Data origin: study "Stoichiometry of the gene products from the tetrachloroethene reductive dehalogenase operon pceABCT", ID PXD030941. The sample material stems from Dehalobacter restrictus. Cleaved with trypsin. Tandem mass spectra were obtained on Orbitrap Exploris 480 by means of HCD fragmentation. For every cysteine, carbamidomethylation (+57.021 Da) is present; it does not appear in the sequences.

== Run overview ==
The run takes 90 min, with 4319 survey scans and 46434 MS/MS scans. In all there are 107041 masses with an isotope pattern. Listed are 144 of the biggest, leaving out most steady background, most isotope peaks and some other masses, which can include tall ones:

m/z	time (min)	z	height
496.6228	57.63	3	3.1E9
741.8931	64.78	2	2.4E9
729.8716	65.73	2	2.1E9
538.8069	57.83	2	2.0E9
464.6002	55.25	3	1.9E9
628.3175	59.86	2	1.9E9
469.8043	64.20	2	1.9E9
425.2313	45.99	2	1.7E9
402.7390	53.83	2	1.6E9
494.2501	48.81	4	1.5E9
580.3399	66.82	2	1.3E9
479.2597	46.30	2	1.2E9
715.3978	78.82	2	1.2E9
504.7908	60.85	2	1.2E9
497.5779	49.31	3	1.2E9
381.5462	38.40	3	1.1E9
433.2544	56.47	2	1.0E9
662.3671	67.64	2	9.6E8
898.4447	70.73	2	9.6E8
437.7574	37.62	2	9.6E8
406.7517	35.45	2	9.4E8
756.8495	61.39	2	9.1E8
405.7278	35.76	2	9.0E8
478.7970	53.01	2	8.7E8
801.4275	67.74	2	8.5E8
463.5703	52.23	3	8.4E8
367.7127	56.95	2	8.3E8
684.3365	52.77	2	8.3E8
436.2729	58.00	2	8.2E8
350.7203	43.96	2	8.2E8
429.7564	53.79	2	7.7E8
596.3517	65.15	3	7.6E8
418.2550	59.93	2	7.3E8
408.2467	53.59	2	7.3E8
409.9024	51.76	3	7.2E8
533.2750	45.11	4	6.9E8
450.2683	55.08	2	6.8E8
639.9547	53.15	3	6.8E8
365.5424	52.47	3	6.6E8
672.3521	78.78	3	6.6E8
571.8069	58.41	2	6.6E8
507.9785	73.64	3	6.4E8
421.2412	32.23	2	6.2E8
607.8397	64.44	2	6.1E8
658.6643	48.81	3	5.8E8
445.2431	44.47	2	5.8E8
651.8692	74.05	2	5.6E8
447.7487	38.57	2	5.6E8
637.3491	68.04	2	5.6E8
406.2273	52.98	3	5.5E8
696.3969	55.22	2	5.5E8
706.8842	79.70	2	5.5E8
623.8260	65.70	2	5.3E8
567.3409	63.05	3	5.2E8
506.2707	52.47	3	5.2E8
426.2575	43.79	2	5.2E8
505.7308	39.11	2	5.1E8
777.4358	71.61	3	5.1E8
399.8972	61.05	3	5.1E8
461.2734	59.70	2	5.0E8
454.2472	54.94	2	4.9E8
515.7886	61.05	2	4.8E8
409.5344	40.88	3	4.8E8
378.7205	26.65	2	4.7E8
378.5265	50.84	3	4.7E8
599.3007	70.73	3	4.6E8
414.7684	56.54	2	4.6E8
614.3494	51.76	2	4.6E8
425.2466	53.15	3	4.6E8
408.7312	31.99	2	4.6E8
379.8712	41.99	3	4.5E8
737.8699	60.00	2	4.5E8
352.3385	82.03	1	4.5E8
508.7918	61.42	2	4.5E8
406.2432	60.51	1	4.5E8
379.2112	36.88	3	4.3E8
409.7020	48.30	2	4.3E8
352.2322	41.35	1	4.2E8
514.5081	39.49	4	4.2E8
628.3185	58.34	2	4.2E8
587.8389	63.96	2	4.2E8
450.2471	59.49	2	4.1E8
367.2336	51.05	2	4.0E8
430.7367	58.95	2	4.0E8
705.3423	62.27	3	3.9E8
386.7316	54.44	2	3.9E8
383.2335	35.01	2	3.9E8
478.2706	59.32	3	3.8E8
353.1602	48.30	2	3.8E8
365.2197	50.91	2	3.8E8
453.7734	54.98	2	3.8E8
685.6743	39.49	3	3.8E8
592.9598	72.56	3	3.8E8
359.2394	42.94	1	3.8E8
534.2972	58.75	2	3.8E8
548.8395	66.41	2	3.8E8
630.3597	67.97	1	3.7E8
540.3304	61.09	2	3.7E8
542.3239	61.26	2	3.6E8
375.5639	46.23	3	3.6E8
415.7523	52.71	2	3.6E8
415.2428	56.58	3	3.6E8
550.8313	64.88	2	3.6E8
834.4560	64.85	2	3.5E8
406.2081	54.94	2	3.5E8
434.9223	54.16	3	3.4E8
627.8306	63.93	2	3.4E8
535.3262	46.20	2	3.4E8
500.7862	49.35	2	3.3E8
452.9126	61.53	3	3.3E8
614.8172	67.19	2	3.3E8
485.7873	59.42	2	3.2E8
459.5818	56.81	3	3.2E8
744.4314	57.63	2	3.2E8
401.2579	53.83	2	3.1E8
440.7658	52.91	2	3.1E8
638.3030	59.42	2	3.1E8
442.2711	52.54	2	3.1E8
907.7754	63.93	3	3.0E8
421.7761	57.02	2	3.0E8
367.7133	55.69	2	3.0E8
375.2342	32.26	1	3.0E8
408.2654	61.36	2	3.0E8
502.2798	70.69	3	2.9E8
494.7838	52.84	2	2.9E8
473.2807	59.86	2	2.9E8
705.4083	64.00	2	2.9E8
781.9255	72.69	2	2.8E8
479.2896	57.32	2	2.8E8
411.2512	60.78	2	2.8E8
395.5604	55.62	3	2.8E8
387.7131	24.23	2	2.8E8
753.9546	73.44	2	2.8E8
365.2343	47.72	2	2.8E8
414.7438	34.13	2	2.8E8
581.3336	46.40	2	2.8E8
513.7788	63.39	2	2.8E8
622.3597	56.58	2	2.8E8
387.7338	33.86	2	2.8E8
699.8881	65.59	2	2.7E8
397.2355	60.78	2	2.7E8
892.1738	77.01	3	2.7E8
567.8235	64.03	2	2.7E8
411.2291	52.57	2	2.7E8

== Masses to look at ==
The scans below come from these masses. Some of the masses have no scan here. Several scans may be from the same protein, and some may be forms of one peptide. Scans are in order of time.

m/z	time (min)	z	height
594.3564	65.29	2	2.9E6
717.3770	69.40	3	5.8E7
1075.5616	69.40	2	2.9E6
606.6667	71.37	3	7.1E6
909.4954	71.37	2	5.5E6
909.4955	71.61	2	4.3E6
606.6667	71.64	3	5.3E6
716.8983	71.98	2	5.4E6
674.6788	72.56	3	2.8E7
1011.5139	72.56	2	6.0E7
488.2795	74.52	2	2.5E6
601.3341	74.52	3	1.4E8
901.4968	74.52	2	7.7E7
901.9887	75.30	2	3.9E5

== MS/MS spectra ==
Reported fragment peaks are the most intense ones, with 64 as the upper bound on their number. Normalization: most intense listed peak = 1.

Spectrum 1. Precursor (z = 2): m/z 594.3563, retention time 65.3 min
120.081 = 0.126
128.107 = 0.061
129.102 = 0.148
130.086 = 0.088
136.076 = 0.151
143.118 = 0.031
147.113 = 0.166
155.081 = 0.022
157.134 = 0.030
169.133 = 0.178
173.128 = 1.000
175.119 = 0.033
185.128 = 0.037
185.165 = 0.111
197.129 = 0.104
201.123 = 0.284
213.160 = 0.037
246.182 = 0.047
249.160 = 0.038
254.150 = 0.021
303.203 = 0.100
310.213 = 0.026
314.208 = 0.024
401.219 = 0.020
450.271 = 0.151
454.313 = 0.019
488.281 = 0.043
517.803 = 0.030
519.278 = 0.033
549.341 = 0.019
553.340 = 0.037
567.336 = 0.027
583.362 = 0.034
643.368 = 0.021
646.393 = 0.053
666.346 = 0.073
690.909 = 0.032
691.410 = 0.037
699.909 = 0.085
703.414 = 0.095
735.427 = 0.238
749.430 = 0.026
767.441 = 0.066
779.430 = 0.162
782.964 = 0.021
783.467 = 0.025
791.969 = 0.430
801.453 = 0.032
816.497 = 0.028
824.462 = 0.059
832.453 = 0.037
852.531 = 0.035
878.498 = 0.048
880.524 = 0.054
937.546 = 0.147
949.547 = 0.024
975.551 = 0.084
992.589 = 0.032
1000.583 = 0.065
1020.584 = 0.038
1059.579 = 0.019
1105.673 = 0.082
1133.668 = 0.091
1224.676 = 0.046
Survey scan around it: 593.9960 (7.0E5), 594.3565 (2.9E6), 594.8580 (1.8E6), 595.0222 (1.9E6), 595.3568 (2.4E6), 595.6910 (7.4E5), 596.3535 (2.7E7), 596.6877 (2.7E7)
Best hit: IVPVLFGSVEK (0.98)
Source protein: Elongation factor G (GQ588_08695, A0A857DHC2)
Annotated peaks: 147.113 is y1, 779.430 is y7, 129.102 is y1-H2O, 120.081 is imm(F), 185.165 is a2, 130.086 is y1-NH3, 975.551 is y9, 666.346 is y6, 878.498 is y8, 488.281 is y9^2, 213.160 is b2, 519.278 is y5, 310.213 is b3

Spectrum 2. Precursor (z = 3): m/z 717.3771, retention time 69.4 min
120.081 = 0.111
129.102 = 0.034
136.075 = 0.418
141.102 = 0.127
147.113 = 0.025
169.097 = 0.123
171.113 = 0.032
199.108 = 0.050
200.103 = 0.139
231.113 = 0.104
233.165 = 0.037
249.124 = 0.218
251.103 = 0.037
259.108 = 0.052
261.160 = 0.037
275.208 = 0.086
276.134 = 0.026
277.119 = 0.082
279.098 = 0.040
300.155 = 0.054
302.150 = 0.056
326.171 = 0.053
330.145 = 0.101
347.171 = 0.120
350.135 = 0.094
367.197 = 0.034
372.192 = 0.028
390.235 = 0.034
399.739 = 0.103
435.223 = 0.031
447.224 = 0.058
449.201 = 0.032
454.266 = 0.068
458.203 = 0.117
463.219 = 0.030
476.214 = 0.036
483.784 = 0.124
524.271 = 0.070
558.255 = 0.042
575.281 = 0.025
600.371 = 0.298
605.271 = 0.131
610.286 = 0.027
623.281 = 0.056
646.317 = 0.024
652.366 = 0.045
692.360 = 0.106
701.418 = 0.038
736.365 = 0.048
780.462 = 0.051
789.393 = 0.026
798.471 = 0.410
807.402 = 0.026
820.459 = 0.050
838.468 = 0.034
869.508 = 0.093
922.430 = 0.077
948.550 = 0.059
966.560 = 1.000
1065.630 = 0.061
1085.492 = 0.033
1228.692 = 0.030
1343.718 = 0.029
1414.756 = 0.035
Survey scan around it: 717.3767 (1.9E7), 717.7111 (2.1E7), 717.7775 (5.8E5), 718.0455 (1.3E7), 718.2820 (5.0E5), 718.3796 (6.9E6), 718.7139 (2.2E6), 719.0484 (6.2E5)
Best hit: EFAQFLADYVPAPTPIDKK (0.99)
Source protein: Elongation factor G (GQ588_08695, A0A857DHC2)
Annotated peaks: 966.560 is y9, 136.075 is imm(Y), 798.471 is y7, 600.371 is y5, 249.124 is a2, 200.103 is internal AQ, 605.271 is b5-H2O, 141.102 is internal PA-CO, 483.784 is y9^2, 169.097 is internal PA, 347.171 is internal FAQ, 458.203 is b4-H2O, 120.081 is imm(F), 399.739 is y7^2, 330.145 is b3-H2O, 350.135 is internal ADY, 869.508 is y8, 275.208 is y2, 277.119 is b2, 922.430 is b8, 524.271 is internal PTPID, 454.266 is internal PIDK, 1065.630 is y10, 948.550 is y9-H2O, 447.224 is internal FLAD, 623.281 is b5, 300.155 is internal LAD, 326.171 is internal PID, 259.108 is b2-H2O, 780.462 is y7-H2O, 199.108 is internal PT, 736.365 is b6, 652.366 is internal PTPIDK, 279.098 is internal DY, 701.418 is y6, 251.103 is internal DY-CO, 233.165 is internal FL-CO, 261.160 is internal FL, 476.214 is b4, 1414.756 is y13, 390.235 is y3, 367.197 is internal PAPT, 129.102 is y1-H2O, 1085.492 is b9, 171.113 is internal PT-CO, 449.201 is internal ADYV, 1228.692 is y11, 463.219 is internal LADY, 1343.718 is y12, 807.402 is b7, 789.393 is b7-H2O, 276.134 is internal QF, 147.113 is y1

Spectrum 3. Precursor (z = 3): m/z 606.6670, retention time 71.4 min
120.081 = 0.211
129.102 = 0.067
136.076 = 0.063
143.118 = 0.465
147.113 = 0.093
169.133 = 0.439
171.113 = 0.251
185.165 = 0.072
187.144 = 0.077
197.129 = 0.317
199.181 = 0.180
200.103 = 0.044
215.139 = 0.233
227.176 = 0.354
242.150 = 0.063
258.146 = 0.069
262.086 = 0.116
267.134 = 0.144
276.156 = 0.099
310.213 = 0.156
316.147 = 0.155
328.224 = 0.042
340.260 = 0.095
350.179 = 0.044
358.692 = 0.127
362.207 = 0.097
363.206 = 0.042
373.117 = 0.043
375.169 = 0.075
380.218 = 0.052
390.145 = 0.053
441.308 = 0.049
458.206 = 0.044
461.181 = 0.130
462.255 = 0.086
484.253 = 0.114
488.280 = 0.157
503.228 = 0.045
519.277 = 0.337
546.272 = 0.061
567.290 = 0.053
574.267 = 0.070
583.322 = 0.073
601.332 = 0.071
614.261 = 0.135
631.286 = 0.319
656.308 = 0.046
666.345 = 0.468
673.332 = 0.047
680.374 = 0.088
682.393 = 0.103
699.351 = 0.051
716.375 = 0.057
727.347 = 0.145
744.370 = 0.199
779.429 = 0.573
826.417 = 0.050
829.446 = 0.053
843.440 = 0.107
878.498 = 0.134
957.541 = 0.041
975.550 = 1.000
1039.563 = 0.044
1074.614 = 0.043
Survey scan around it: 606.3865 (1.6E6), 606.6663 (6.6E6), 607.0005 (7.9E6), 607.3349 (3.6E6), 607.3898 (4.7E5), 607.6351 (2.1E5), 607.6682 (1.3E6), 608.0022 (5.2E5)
Compared with scan 1, this peptide measures about 630.28 Da heavier. Shared peaks include scan 1's y1, y5, y6, y7, y8, y9 and y9^2. Moved by the same mass: that scan's b2 to 843.440 (b8 here).
Best hit: GLAQNM(+15.99)IVPVLFGSVEK (0.99)
Source protein: Elongation factor G (GQ588_08695, A0A857DHC2)
Annotated peaks: 975.550 is y9, 779.429 is y7, 666.345 is y6, 143.118 is a2, 169.133 is internal VP-CO, 519.277 is y5, 631.286 is b6, 197.129 is internal VP, 171.113 is b2, 120.081 is imm(F), 744.370 is b7, 488.280 is y9^2, 310.213 is internal IVP, 727.347 is b7-NH3, 614.261 is b6-NH3, 878.498 is y8, 461.181 is internal AQNM(+15.99), 262.086 is internal NM(+15.99), 484.253 is b5, 843.440 is b8, 276.156 is y2, 147.113 is y1, 680.374 is b7-CH4SO, 462.255 is y4, 375.169 is internal NM(+15.99)I, 601.332 is internal PVLFGS, 258.146 is y2-H2O, 129.102 is y1-H2O, 242.150 is b3, 716.375 is y13-NH3^2, 567.290 is b6-CH4SO, 390.145 is internal QNM(+15.99), 826.417 is b8-NH3, 503.228 is internal QNM(+15.99)I, 200.103 is internal AQ, 1039.563 is b10, 1074.614 is y10, 957.541 is y9-H2O

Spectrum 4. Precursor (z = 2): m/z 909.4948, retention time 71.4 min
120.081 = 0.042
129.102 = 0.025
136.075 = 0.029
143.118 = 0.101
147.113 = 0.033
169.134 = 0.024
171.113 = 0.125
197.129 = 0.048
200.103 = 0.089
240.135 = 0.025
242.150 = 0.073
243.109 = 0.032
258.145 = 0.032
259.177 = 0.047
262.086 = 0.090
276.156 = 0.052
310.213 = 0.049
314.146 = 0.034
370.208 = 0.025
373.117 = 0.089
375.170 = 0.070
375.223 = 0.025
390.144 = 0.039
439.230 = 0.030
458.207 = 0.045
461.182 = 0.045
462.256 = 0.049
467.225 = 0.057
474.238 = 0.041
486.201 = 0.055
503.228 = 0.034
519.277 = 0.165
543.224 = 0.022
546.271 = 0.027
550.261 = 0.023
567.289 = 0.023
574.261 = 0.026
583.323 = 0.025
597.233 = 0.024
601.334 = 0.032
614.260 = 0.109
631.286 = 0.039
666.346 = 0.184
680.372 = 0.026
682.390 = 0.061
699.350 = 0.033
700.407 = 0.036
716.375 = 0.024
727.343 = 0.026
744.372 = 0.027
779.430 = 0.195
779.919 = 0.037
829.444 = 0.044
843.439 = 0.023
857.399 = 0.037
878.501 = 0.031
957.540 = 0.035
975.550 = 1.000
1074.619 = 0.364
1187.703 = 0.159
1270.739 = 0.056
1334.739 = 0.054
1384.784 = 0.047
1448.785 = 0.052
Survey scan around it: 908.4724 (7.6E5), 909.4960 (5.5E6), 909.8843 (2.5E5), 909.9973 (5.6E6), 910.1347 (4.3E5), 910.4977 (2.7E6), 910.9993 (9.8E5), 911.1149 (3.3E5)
Same neutral mass as scan 3, in a different charge state and at about the same time. Shared peaks include that scan's y2, y4, y5, y6, y7, y8, y9 and y10.
Best hit: GLAQNM(+15.99)IVPVLFGSVEK (0.99)
Source protein: Elongation factor G (GQ588_08695, A0A857DHC2)
Annotated peaks: 975.550 is y9, 1074.619 is y10, 779.430 is y7, 666.346 is y6, 519.277 is y5, 1187.703 is y11, 171.113 is b2, 614.260 is b6-NH3, 143.118 is a2, 262.086 is internal NM(+15.99), 200.103 is internal AQ, 242.150 is b3, 375.170 is internal NM(+15.99)I, 467.225 is b5-NH3, 1270.739 is y12-CH4SO, 1334.739 is y12, 276.156 is y2, 1448.785 is y13, 310.213 is internal IVP, 462.256 is y4, 197.129 is internal VP, 1384.784 is y13-CH4SO, 461.182 is internal AQNM(+15.99), 120.081 is imm(F), 474.238 is internal NM(+15.99)IV, 390.144 is internal QNM(+15.99), 631.286 is b6, 779.919 is y14-H2O^2, 957.540 is y9-H2O, 503.228 is internal QNM(+15.99)I, 314.146 is internal AQN, 147.113 is y1, 258.145 is y2-H2O, 601.334 is internal PVLFGS, 243.109 is internal QN, 878.501 is y8, 744.372 is b7, 727.343 is b7-NH3, 680.372 is b7-CH4SO, 129.102 is y1-H2O, 375.223 is y3, 370.208 is b4, 169.134 is internal VP-CO, 716.375 is y13-NH3^2, 567.289 is b6-CH4SO, 843.439 is b8

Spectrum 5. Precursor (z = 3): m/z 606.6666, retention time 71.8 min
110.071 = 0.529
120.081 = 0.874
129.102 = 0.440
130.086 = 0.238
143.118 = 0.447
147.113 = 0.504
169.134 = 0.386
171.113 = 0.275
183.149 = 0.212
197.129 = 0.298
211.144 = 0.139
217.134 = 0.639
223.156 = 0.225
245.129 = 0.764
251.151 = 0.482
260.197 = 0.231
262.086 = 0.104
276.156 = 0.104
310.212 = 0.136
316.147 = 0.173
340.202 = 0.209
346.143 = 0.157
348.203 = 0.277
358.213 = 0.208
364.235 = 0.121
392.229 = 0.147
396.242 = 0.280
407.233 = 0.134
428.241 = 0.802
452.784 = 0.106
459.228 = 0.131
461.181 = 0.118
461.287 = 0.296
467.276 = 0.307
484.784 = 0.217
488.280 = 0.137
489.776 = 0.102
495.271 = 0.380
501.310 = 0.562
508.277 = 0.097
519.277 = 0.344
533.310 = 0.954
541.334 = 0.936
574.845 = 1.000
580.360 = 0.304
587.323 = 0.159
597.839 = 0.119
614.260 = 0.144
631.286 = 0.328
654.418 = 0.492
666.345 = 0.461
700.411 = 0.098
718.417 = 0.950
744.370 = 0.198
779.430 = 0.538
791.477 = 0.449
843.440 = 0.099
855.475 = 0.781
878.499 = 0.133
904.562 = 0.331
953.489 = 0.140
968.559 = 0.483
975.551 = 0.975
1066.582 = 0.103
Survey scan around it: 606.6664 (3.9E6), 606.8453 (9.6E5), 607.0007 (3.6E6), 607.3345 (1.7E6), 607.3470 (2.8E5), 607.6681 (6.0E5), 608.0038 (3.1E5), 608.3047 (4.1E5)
Same precursor as scan 3 and at about the same time. Shared peaks include that scan's y1, y2, y5, y6, y7, y8, y9 and y9^2.
Best hit: GLAQNM(+15.99)IVPVLFGSVEK (0.99)
Source protein: Elongation factor G (GQ588_08695, A0A857DHC2)
Annotated peaks: 975.551 is y9, 120.081 is imm(F), 779.430 is y7, 147.113 is y1, 666.345 is y6, 143.118 is a2, 129.102 is y1-H2O, 519.277 is y5, 631.286 is b6, 171.113 is b2, 130.086 is y1-NH3, 744.370 is b7, 316.147 is internal SVE, 614.260 is b6-NH3, 488.280 is y9^2, 310.212 is internal IVP, 878.499 is y8, 461.181 is internal AQNM(+15.99), 276.156 is y2, 843.440 is b8

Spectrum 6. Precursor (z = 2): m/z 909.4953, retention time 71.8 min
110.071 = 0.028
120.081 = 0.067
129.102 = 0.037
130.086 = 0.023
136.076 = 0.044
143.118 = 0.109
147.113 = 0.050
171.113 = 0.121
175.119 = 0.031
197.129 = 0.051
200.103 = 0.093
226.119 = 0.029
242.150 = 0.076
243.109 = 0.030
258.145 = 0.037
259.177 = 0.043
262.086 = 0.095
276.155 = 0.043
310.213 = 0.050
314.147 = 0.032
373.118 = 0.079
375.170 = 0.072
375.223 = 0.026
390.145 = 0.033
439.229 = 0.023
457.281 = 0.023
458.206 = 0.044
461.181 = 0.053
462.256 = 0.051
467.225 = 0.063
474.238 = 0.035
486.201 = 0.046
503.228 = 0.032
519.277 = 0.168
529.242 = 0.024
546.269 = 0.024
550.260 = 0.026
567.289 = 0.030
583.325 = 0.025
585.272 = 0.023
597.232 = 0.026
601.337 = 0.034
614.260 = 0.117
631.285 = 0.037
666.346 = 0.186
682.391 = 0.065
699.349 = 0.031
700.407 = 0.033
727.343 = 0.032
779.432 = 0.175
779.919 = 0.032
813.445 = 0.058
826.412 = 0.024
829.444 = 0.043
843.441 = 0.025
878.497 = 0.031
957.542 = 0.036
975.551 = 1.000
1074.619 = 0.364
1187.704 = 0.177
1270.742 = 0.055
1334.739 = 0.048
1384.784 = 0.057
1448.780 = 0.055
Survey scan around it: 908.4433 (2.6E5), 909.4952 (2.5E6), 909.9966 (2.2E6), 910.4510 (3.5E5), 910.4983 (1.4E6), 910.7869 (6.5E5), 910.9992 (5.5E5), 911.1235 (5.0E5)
The same precursor as scan 4 and at about the same time. Shared peaks include scan 4's y6, y7, y8, y9, y10, y11, y12 and y13.
Best hit: GLAQNM(+15.99)IVPVLFGSVEK (0.99)
Source protein: Elongation factor G (GQ588_08695, A0A857DHC2)
Annotated peaks: 975.551 is y9, 1074.619 is y10, 666.346 is y6, 1187.704 is y11, 779.432 is y7, 519.277 is y5, 171.113 is b2, 614.260 is b6-NH3, 143.118 is a2, 262.086 is internal NM(+15.99), 200.103 is internal AQ, 242.150 is b3, 375.170 is internal NM(+15.99)I, 120.081 is imm(F), 467.225 is b5-NH3, 1384.784 is y13-CH4SO, 1448.780 is y13, 1270.742 is y12-CH4SO, 461.181 is internal AQNM(+15.99), 462.256 is y4, 197.129 is internal VP, 147.113 is y1, 310.213 is internal IVP, 1334.739 is y12, 276.155 is y2, 129.102 is y1-H2O, 631.285 is b6, 258.145 is y2-H2O, 957.542 is y9-H2O, 474.238 is internal NM(+15.99)IV, 601.337 is internal PVLFGS, 390.145 is internal QNM(+15.99), 503.228 is internal QNM(+15.99)I, 314.147 is internal AQN, 779.919 is y14-H2O^2, 727.343 is b7-NH3, 878.497 is y8, 567.289 is b6-CH4SO, 243.109 is internal QN, 375.223 is y3, 843.441 is b8, 826.412 is b8-NH3, 457.281 is internal PVLF, 130.086 is y1-NH3

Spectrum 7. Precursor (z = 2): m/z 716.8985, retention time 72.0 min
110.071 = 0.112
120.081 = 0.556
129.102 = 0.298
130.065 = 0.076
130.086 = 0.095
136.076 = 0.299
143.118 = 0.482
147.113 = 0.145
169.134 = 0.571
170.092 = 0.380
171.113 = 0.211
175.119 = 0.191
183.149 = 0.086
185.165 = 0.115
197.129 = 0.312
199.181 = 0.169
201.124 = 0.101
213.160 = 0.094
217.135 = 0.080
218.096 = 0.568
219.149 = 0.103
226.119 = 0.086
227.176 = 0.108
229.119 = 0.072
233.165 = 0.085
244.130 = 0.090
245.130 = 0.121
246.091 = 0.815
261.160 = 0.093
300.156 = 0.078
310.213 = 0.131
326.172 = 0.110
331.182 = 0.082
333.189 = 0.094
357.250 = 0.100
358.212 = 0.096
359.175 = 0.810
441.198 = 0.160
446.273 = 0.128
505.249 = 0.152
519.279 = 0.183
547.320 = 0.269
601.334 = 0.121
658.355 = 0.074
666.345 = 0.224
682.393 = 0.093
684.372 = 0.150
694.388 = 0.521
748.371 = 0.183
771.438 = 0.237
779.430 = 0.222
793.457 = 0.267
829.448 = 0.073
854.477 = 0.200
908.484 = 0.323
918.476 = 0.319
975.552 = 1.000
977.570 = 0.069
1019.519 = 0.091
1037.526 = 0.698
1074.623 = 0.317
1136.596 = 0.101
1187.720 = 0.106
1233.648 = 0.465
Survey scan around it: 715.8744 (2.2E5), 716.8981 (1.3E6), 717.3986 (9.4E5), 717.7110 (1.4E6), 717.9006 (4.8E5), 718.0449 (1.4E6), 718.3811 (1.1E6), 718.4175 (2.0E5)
Relative to scan 1, the neutral mass is about 245.08 Da heavier. Shared peaks include scan 1's y1, y5, y6, y7 and y9.
Best hit: NMIVPVLFGSVEK (0.99)
Source protein: Elongation factor G (GQ588_08695, A0A857DHC2)
Annotated peaks: 975.552 is y9, 246.091 is b2, 359.175 is b3, 218.096 is a2, 120.081 is imm(F), 1074.623 is y10, 129.102 is y1-H2O, 666.345 is y6, 779.430 is y7, 519.279 is y5, 147.113 is y1, 310.213 is internal IVP, 601.334 is internal PVLFGS, 130.086 is y1-NH3, 244.130 is internal GSV, 226.119 is internal GSV-H2O, 331.182 is a3

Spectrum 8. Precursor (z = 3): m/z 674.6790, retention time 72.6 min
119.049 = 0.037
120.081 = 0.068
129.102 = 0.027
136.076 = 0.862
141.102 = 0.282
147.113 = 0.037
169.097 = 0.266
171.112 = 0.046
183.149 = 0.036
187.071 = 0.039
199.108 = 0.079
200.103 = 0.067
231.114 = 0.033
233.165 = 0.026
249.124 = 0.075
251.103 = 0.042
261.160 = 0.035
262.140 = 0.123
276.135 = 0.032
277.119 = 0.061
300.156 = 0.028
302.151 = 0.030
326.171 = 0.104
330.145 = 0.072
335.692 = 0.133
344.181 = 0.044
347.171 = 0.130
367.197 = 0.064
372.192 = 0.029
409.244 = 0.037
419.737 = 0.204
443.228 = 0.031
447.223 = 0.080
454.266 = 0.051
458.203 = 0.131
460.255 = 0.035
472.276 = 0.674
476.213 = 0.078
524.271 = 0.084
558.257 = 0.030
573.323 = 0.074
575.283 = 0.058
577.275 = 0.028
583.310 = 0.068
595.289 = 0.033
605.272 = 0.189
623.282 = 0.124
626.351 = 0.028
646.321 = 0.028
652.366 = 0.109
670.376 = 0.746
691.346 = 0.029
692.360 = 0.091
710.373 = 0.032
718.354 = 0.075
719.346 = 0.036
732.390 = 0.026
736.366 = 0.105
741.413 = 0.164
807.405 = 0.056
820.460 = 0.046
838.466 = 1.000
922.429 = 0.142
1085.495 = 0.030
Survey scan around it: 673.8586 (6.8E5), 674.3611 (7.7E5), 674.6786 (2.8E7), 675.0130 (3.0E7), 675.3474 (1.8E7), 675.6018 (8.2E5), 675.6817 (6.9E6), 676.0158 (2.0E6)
Compared with scan 2, this peptide measures about 128.09 Da lighter. Shared peaks include scan 2's b2, b4, b5, b6, b7, b8, b9 and y1. Shifted by that mass, divided by the ion's charge: scan 2's y3 to 262.140 (y2 here), y5 to 472.276 (y4 here), y6 to 573.323 (y5 here), y7 to 670.376 (y6 here), y7^2 to 335.692 (y6^2 here).
Best hit: EFAQFLADYVPAPTPIDK (0.99)
Source protein: Elongation factor G (GQ588_08695, A0A857DHC2)
Annotated peaks: 838.466 is y8, 136.076 is imm(Y), 670.376 is y6, 472.276 is y4, 141.102 is internal PA-CO, 169.097 is internal PA, 419.737 is y8^2, 605.272 is b5-H2O, 741.413 is y7, 922.429 is b8, 335.692 is y6^2, 458.203 is b4-H2O, 347.171 is internal FAQ, 623.282 is b5, 262.140 is y2, 652.366 is y6-H2O, 736.366 is b6, 326.171 is internal PID, 524.271 is internal PTPID, 447.223 is internal FLAD, 199.108 is internal PT, 476.213 is b4, 718.354 is b6-H2O, 249.124 is a2, 573.323 is y5, 330.145 is b3-H2O, 120.081 is imm(F), 200.103 is internal AQ, 367.197 is internal PAPT, 277.119 is b2, 807.405 is b7, 454.266 is y4-H2O, 820.460 is y8-H2O, 171.112 is internal PT-CO, 187.071 is internal AD, 409.244 is internal PTPI, 147.113 is y1, 719.346 is b6-NH3, 261.160 is internal FL, 460.255 is internal AQFL, 595.289 is a5, 276.135 is internal QF, 1085.495 is b9, 300.156 is internal LAD, 129.102 is y1-H2O, 233.165 is internal FL-CO

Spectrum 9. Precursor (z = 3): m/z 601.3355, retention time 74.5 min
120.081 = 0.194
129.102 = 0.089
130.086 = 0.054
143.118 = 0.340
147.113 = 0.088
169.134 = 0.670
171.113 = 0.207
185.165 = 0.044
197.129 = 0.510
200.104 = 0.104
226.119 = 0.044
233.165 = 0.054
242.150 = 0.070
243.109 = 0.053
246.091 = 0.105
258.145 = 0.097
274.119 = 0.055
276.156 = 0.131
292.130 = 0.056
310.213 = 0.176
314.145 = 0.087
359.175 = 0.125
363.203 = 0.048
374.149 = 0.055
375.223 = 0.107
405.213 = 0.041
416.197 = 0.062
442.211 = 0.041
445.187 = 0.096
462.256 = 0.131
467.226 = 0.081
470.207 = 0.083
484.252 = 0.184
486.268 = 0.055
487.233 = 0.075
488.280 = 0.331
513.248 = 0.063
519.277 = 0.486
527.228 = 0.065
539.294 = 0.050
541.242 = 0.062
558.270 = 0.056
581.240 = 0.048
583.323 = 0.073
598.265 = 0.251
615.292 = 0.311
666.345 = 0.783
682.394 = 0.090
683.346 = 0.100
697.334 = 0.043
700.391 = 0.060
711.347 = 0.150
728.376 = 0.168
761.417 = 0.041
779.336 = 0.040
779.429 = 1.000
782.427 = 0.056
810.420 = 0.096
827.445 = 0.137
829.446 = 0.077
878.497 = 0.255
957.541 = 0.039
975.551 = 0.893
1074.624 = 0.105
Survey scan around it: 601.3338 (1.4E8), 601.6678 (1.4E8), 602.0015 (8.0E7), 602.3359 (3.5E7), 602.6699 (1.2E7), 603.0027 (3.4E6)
Compared with scan 4, this peptide measures about 15.99 Da lighter. The peaks in common include that scan's y3, y4, y5, y6, y7, y8, y9 and y10. Shifted by that mass: that scan's b6 to 615.292, b7 to 728.376, b8 to 827.445.
Best hit: GLAQNMIVPVLFGSVEK (0.99)
Source protein: Elongation factor G (GQ588_08695, A0A857DHC2)
Annotated peaks: 779.429 is y7, 975.551 is y9, 666.345 is y6, 169.134 is internal VP-CO, 197.129 is internal VP, 519.277 is y5, 143.118 is a2, 488.280 is y9^2, 615.292 is b6, 878.497 is y8, 598.265 is b6-NH3, 171.113 is b2, 120.081 is imm(F), 484.252 is b5, 310.213 is internal IVP, 728.376 is b7, 711.347 is b7-NH3, 827.445 is b8, 462.256 is y4, 276.156 is y2, 359.175 is internal NMI, 375.223 is y3, 1074.624 is y10, 246.091 is internal NM, 200.104 is internal AQ, 258.145 is y2-H2O, 445.187 is internal AQNM, 810.420 is b8-NH3, 129.102 is y1-H2O, 147.113 is y1, 314.145 is internal AQN, 467.226 is b5-NH3, 487.233 is internal QNMI, 242.150 is b3, 292.130 is internal FGS, 274.119 is internal FGS-H2O, 374.149 is internal QNM, 130.086 is y1-NH3, 243.109 is internal QN, 761.417 is y7-H2O, 405.213 is internal LFGS, 957.541 is y9-H2O

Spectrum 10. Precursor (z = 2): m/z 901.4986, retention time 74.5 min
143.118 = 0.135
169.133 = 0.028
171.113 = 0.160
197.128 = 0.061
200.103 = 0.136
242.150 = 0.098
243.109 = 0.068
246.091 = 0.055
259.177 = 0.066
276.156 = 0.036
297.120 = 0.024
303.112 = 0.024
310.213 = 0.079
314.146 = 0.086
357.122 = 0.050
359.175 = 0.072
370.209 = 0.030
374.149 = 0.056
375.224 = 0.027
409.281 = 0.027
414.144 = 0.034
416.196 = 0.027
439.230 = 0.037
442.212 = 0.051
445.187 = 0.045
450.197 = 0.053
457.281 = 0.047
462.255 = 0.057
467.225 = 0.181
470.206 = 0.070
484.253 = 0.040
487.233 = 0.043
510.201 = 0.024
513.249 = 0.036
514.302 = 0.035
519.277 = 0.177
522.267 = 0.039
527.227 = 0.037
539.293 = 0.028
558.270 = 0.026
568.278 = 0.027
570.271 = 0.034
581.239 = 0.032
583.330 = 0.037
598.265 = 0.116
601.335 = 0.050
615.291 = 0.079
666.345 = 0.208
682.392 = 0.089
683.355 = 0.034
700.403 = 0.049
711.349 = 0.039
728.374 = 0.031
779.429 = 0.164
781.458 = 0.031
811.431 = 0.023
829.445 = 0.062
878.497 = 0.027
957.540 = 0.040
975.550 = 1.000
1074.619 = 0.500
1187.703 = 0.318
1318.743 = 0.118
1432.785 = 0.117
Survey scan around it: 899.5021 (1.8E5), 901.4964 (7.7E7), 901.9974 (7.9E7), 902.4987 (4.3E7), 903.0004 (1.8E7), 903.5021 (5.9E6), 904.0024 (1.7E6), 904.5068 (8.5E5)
Same neutral mass as scan 9, at another charge and at about the same time. Recurring here: that scan's y3, y4, y5, y6, y7, y8, y9 and y10.
Best hit: GLAQNMIVPVLFGSVEK (0.99)
Source protein: Elongation factor G (GQ588_08695, A0A857DHC2)
Annotated peaks: 975.550 is y9, 1074.619 is y10, 1187.703 is y11, 666.345 is y6, 467.225 is b5-NH3, 519.277 is y5, 779.429 is y7, 171.113 is b2, 200.103 is internal AQ, 143.118 is a2, 1318.743 is y12, 1432.785 is y13, 598.265 is b6-NH3, 242.150 is b3, 314.146 is internal AQN, 310.213 is internal IVP, 615.291 is b6, 359.175 is internal NMI, 243.109 is internal QN, 197.128 is internal VP, 462.255 is y4, 374.149 is internal QNM, 246.091 is internal NM, 601.335 is internal PVLFGS, 457.281 is internal PVLF, 445.187 is internal AQNM, 487.233 is internal QNMI, 484.253 is b5, 957.540 is y9-H2O, 711.349 is b7-NH3, 276.156 is y2, 514.302 is internal PVLFG, 728.374 is b7, 370.209 is b4, 169.133 is internal VP-CO, 878.497 is y8, 375.224 is y3, 409.281 is internal IVPV

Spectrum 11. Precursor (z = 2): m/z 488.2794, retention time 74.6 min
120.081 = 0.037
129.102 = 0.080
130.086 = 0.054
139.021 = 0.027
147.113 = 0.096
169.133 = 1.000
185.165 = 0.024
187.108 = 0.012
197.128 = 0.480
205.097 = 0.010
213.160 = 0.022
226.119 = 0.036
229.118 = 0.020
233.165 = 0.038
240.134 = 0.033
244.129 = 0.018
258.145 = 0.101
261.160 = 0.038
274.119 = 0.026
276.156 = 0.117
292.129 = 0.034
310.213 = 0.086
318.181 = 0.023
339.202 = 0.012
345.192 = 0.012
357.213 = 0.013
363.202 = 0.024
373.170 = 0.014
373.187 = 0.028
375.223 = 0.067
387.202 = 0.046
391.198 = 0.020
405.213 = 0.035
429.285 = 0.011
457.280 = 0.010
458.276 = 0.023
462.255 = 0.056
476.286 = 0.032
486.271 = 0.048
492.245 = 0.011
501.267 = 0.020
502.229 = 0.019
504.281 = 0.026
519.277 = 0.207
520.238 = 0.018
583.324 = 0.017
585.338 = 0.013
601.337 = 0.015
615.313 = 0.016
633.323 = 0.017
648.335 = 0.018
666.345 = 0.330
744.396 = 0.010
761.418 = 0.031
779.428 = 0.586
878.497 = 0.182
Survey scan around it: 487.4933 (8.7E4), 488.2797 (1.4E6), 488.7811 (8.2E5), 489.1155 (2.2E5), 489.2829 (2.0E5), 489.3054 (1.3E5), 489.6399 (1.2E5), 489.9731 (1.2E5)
Relative to scan 1, this peptide measures about 212.15 Da lighter. The peaks in common include that scan's y1, y5, y6, y7 and y8.
Best hit: PVLFGSVEK (0.99)
Source protein: Elongation factor G (GQ588_08695, A0A857DHC2)
Annotated peaks: 169.133 is a2, 779.428 is y7, 197.128 is b2, 666.345 is y6, 519.277 is y5, 878.497 is y8, 276.156 is y2, 258.145 is y2-H2O, 147.113 is y1, 310.213 is b3, 129.102 is y1-H2O, 375.223 is y3, 462.255 is y4, 130.086 is y1-NH3, 261.160 is internal LF, 233.165 is internal LF-CO, 120.081 is imm(F), 226.119 is internal GSV-H2O, 405.213 is internal LFGS, 292.129 is internal FGS, 761.418 is y7-H2O, 274.119 is internal FGS-H2O, 185.165 is internal VL-CO, 318.181 is internal LFG, 213.160 is internal VL, 229.118 is internal VE, 391.198 is internal FGSV, 501.267 is y5-H2O, 648.335 is y6-H2O, 244.129 is internal GSV, 583.324 is b6-H2O, 601.337 is b6, 373.170 is internal GSVE, 357.213 is y3-H2O, 187.108 is internal SV, 429.285 is a4, 457.280 is b4, 205.097 is internal FG

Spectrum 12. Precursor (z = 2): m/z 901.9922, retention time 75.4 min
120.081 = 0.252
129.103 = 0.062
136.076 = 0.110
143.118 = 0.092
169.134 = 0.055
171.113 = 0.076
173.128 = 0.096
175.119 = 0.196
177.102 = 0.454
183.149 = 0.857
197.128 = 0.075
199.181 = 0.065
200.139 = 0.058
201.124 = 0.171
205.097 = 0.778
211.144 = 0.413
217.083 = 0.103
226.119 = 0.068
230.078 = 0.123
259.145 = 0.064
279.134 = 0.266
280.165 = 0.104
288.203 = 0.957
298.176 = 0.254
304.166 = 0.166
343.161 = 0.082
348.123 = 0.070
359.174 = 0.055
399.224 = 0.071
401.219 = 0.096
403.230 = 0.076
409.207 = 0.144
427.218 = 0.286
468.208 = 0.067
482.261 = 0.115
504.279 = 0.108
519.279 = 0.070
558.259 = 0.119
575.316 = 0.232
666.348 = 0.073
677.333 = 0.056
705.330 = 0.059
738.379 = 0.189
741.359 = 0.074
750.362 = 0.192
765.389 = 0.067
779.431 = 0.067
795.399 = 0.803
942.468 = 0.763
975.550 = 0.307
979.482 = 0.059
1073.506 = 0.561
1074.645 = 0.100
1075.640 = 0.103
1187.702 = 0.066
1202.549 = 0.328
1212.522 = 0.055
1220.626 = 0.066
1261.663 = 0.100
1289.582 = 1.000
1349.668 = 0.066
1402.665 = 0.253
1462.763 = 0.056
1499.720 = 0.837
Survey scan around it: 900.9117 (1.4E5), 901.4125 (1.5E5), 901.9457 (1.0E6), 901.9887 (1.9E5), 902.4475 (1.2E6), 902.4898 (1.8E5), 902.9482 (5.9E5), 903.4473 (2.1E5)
Best hit: GLAQN(+0.98)MIVPVLFGSVEK (0.40); else GLAQ(+0.98)NMIVPVLFGSVEK (0.10)
Source protein: Elongation factor G (GQ588_08695, A0A857DHC2), if the peptide is right
Annotated peaks for the leading candidate: 975.550 is y9, 120.081 is imm(F), 143.118 is a2, 171.113 is b2, 666.348 is y6, 519.279 is y5, 468.208 is b5-NH3, 779.431 is y7, 1187.702 is y11, 129.103 is y1-H2O

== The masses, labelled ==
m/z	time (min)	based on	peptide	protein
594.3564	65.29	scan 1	IVPVLFGSVEK	Elongation factor G (A0A857DHC2)
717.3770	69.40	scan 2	EFAQFLADYVPAPTPIDKK	Elongation factor G (A0A857DHC2)
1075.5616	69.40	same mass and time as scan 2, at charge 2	EFAQFLADYVPAPTPIDKK	Elongation factor G (A0A857DHC2)
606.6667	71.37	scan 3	GLAQNM(+15.99)IVPVLFGSVEK	Elongation factor G (A0A857DHC2)
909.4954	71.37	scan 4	GLAQNM(+15.99)IVPVLFGSVEK	Elongation factor G (A0A857DHC2)
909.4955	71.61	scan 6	GLAQNM(+15.99)IVPVLFGSVEK	Elongation factor G (A0A857DHC2)
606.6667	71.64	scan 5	GLAQNM(+15.99)IVPVLFGSVEK	Elongation factor G (A0A857DHC2)
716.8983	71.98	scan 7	NMIVPVLFGSVEK	Elongation factor G (A0A857DHC2)
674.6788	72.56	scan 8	EFAQFLADYVPAPTPIDK	Elongation factor G (A0A857DHC2)
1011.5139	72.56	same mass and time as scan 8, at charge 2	EFAQFLADYVPAPTPIDK	Elongation factor G (A0A857DHC2)
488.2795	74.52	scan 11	PVLFGSVEK	Elongation factor G (A0A857DHC2)
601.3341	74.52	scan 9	GLAQNMIVPVLFGSVEK	Elongation factor G (A0A857DHC2)
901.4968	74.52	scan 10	GLAQNMIVPVLFGSVEK	Elongation factor G (A0A857DHC2)
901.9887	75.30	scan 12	GLAQN(+0.98)MIVPVLFGSVEK (only a guess)	Elongation factor G (A0A857DHC2), if the peptide is right

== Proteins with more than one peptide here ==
- Scans 1, 2, 3, 4, 5, 6, 7, 8, 9, 10 and 11: 6 peptides of Elongation factor G (GQ588_08695, A0A857DHC2). These scans cover residues 231-247 and 253-271 of its 659 residues. Scan 12 may belong here too.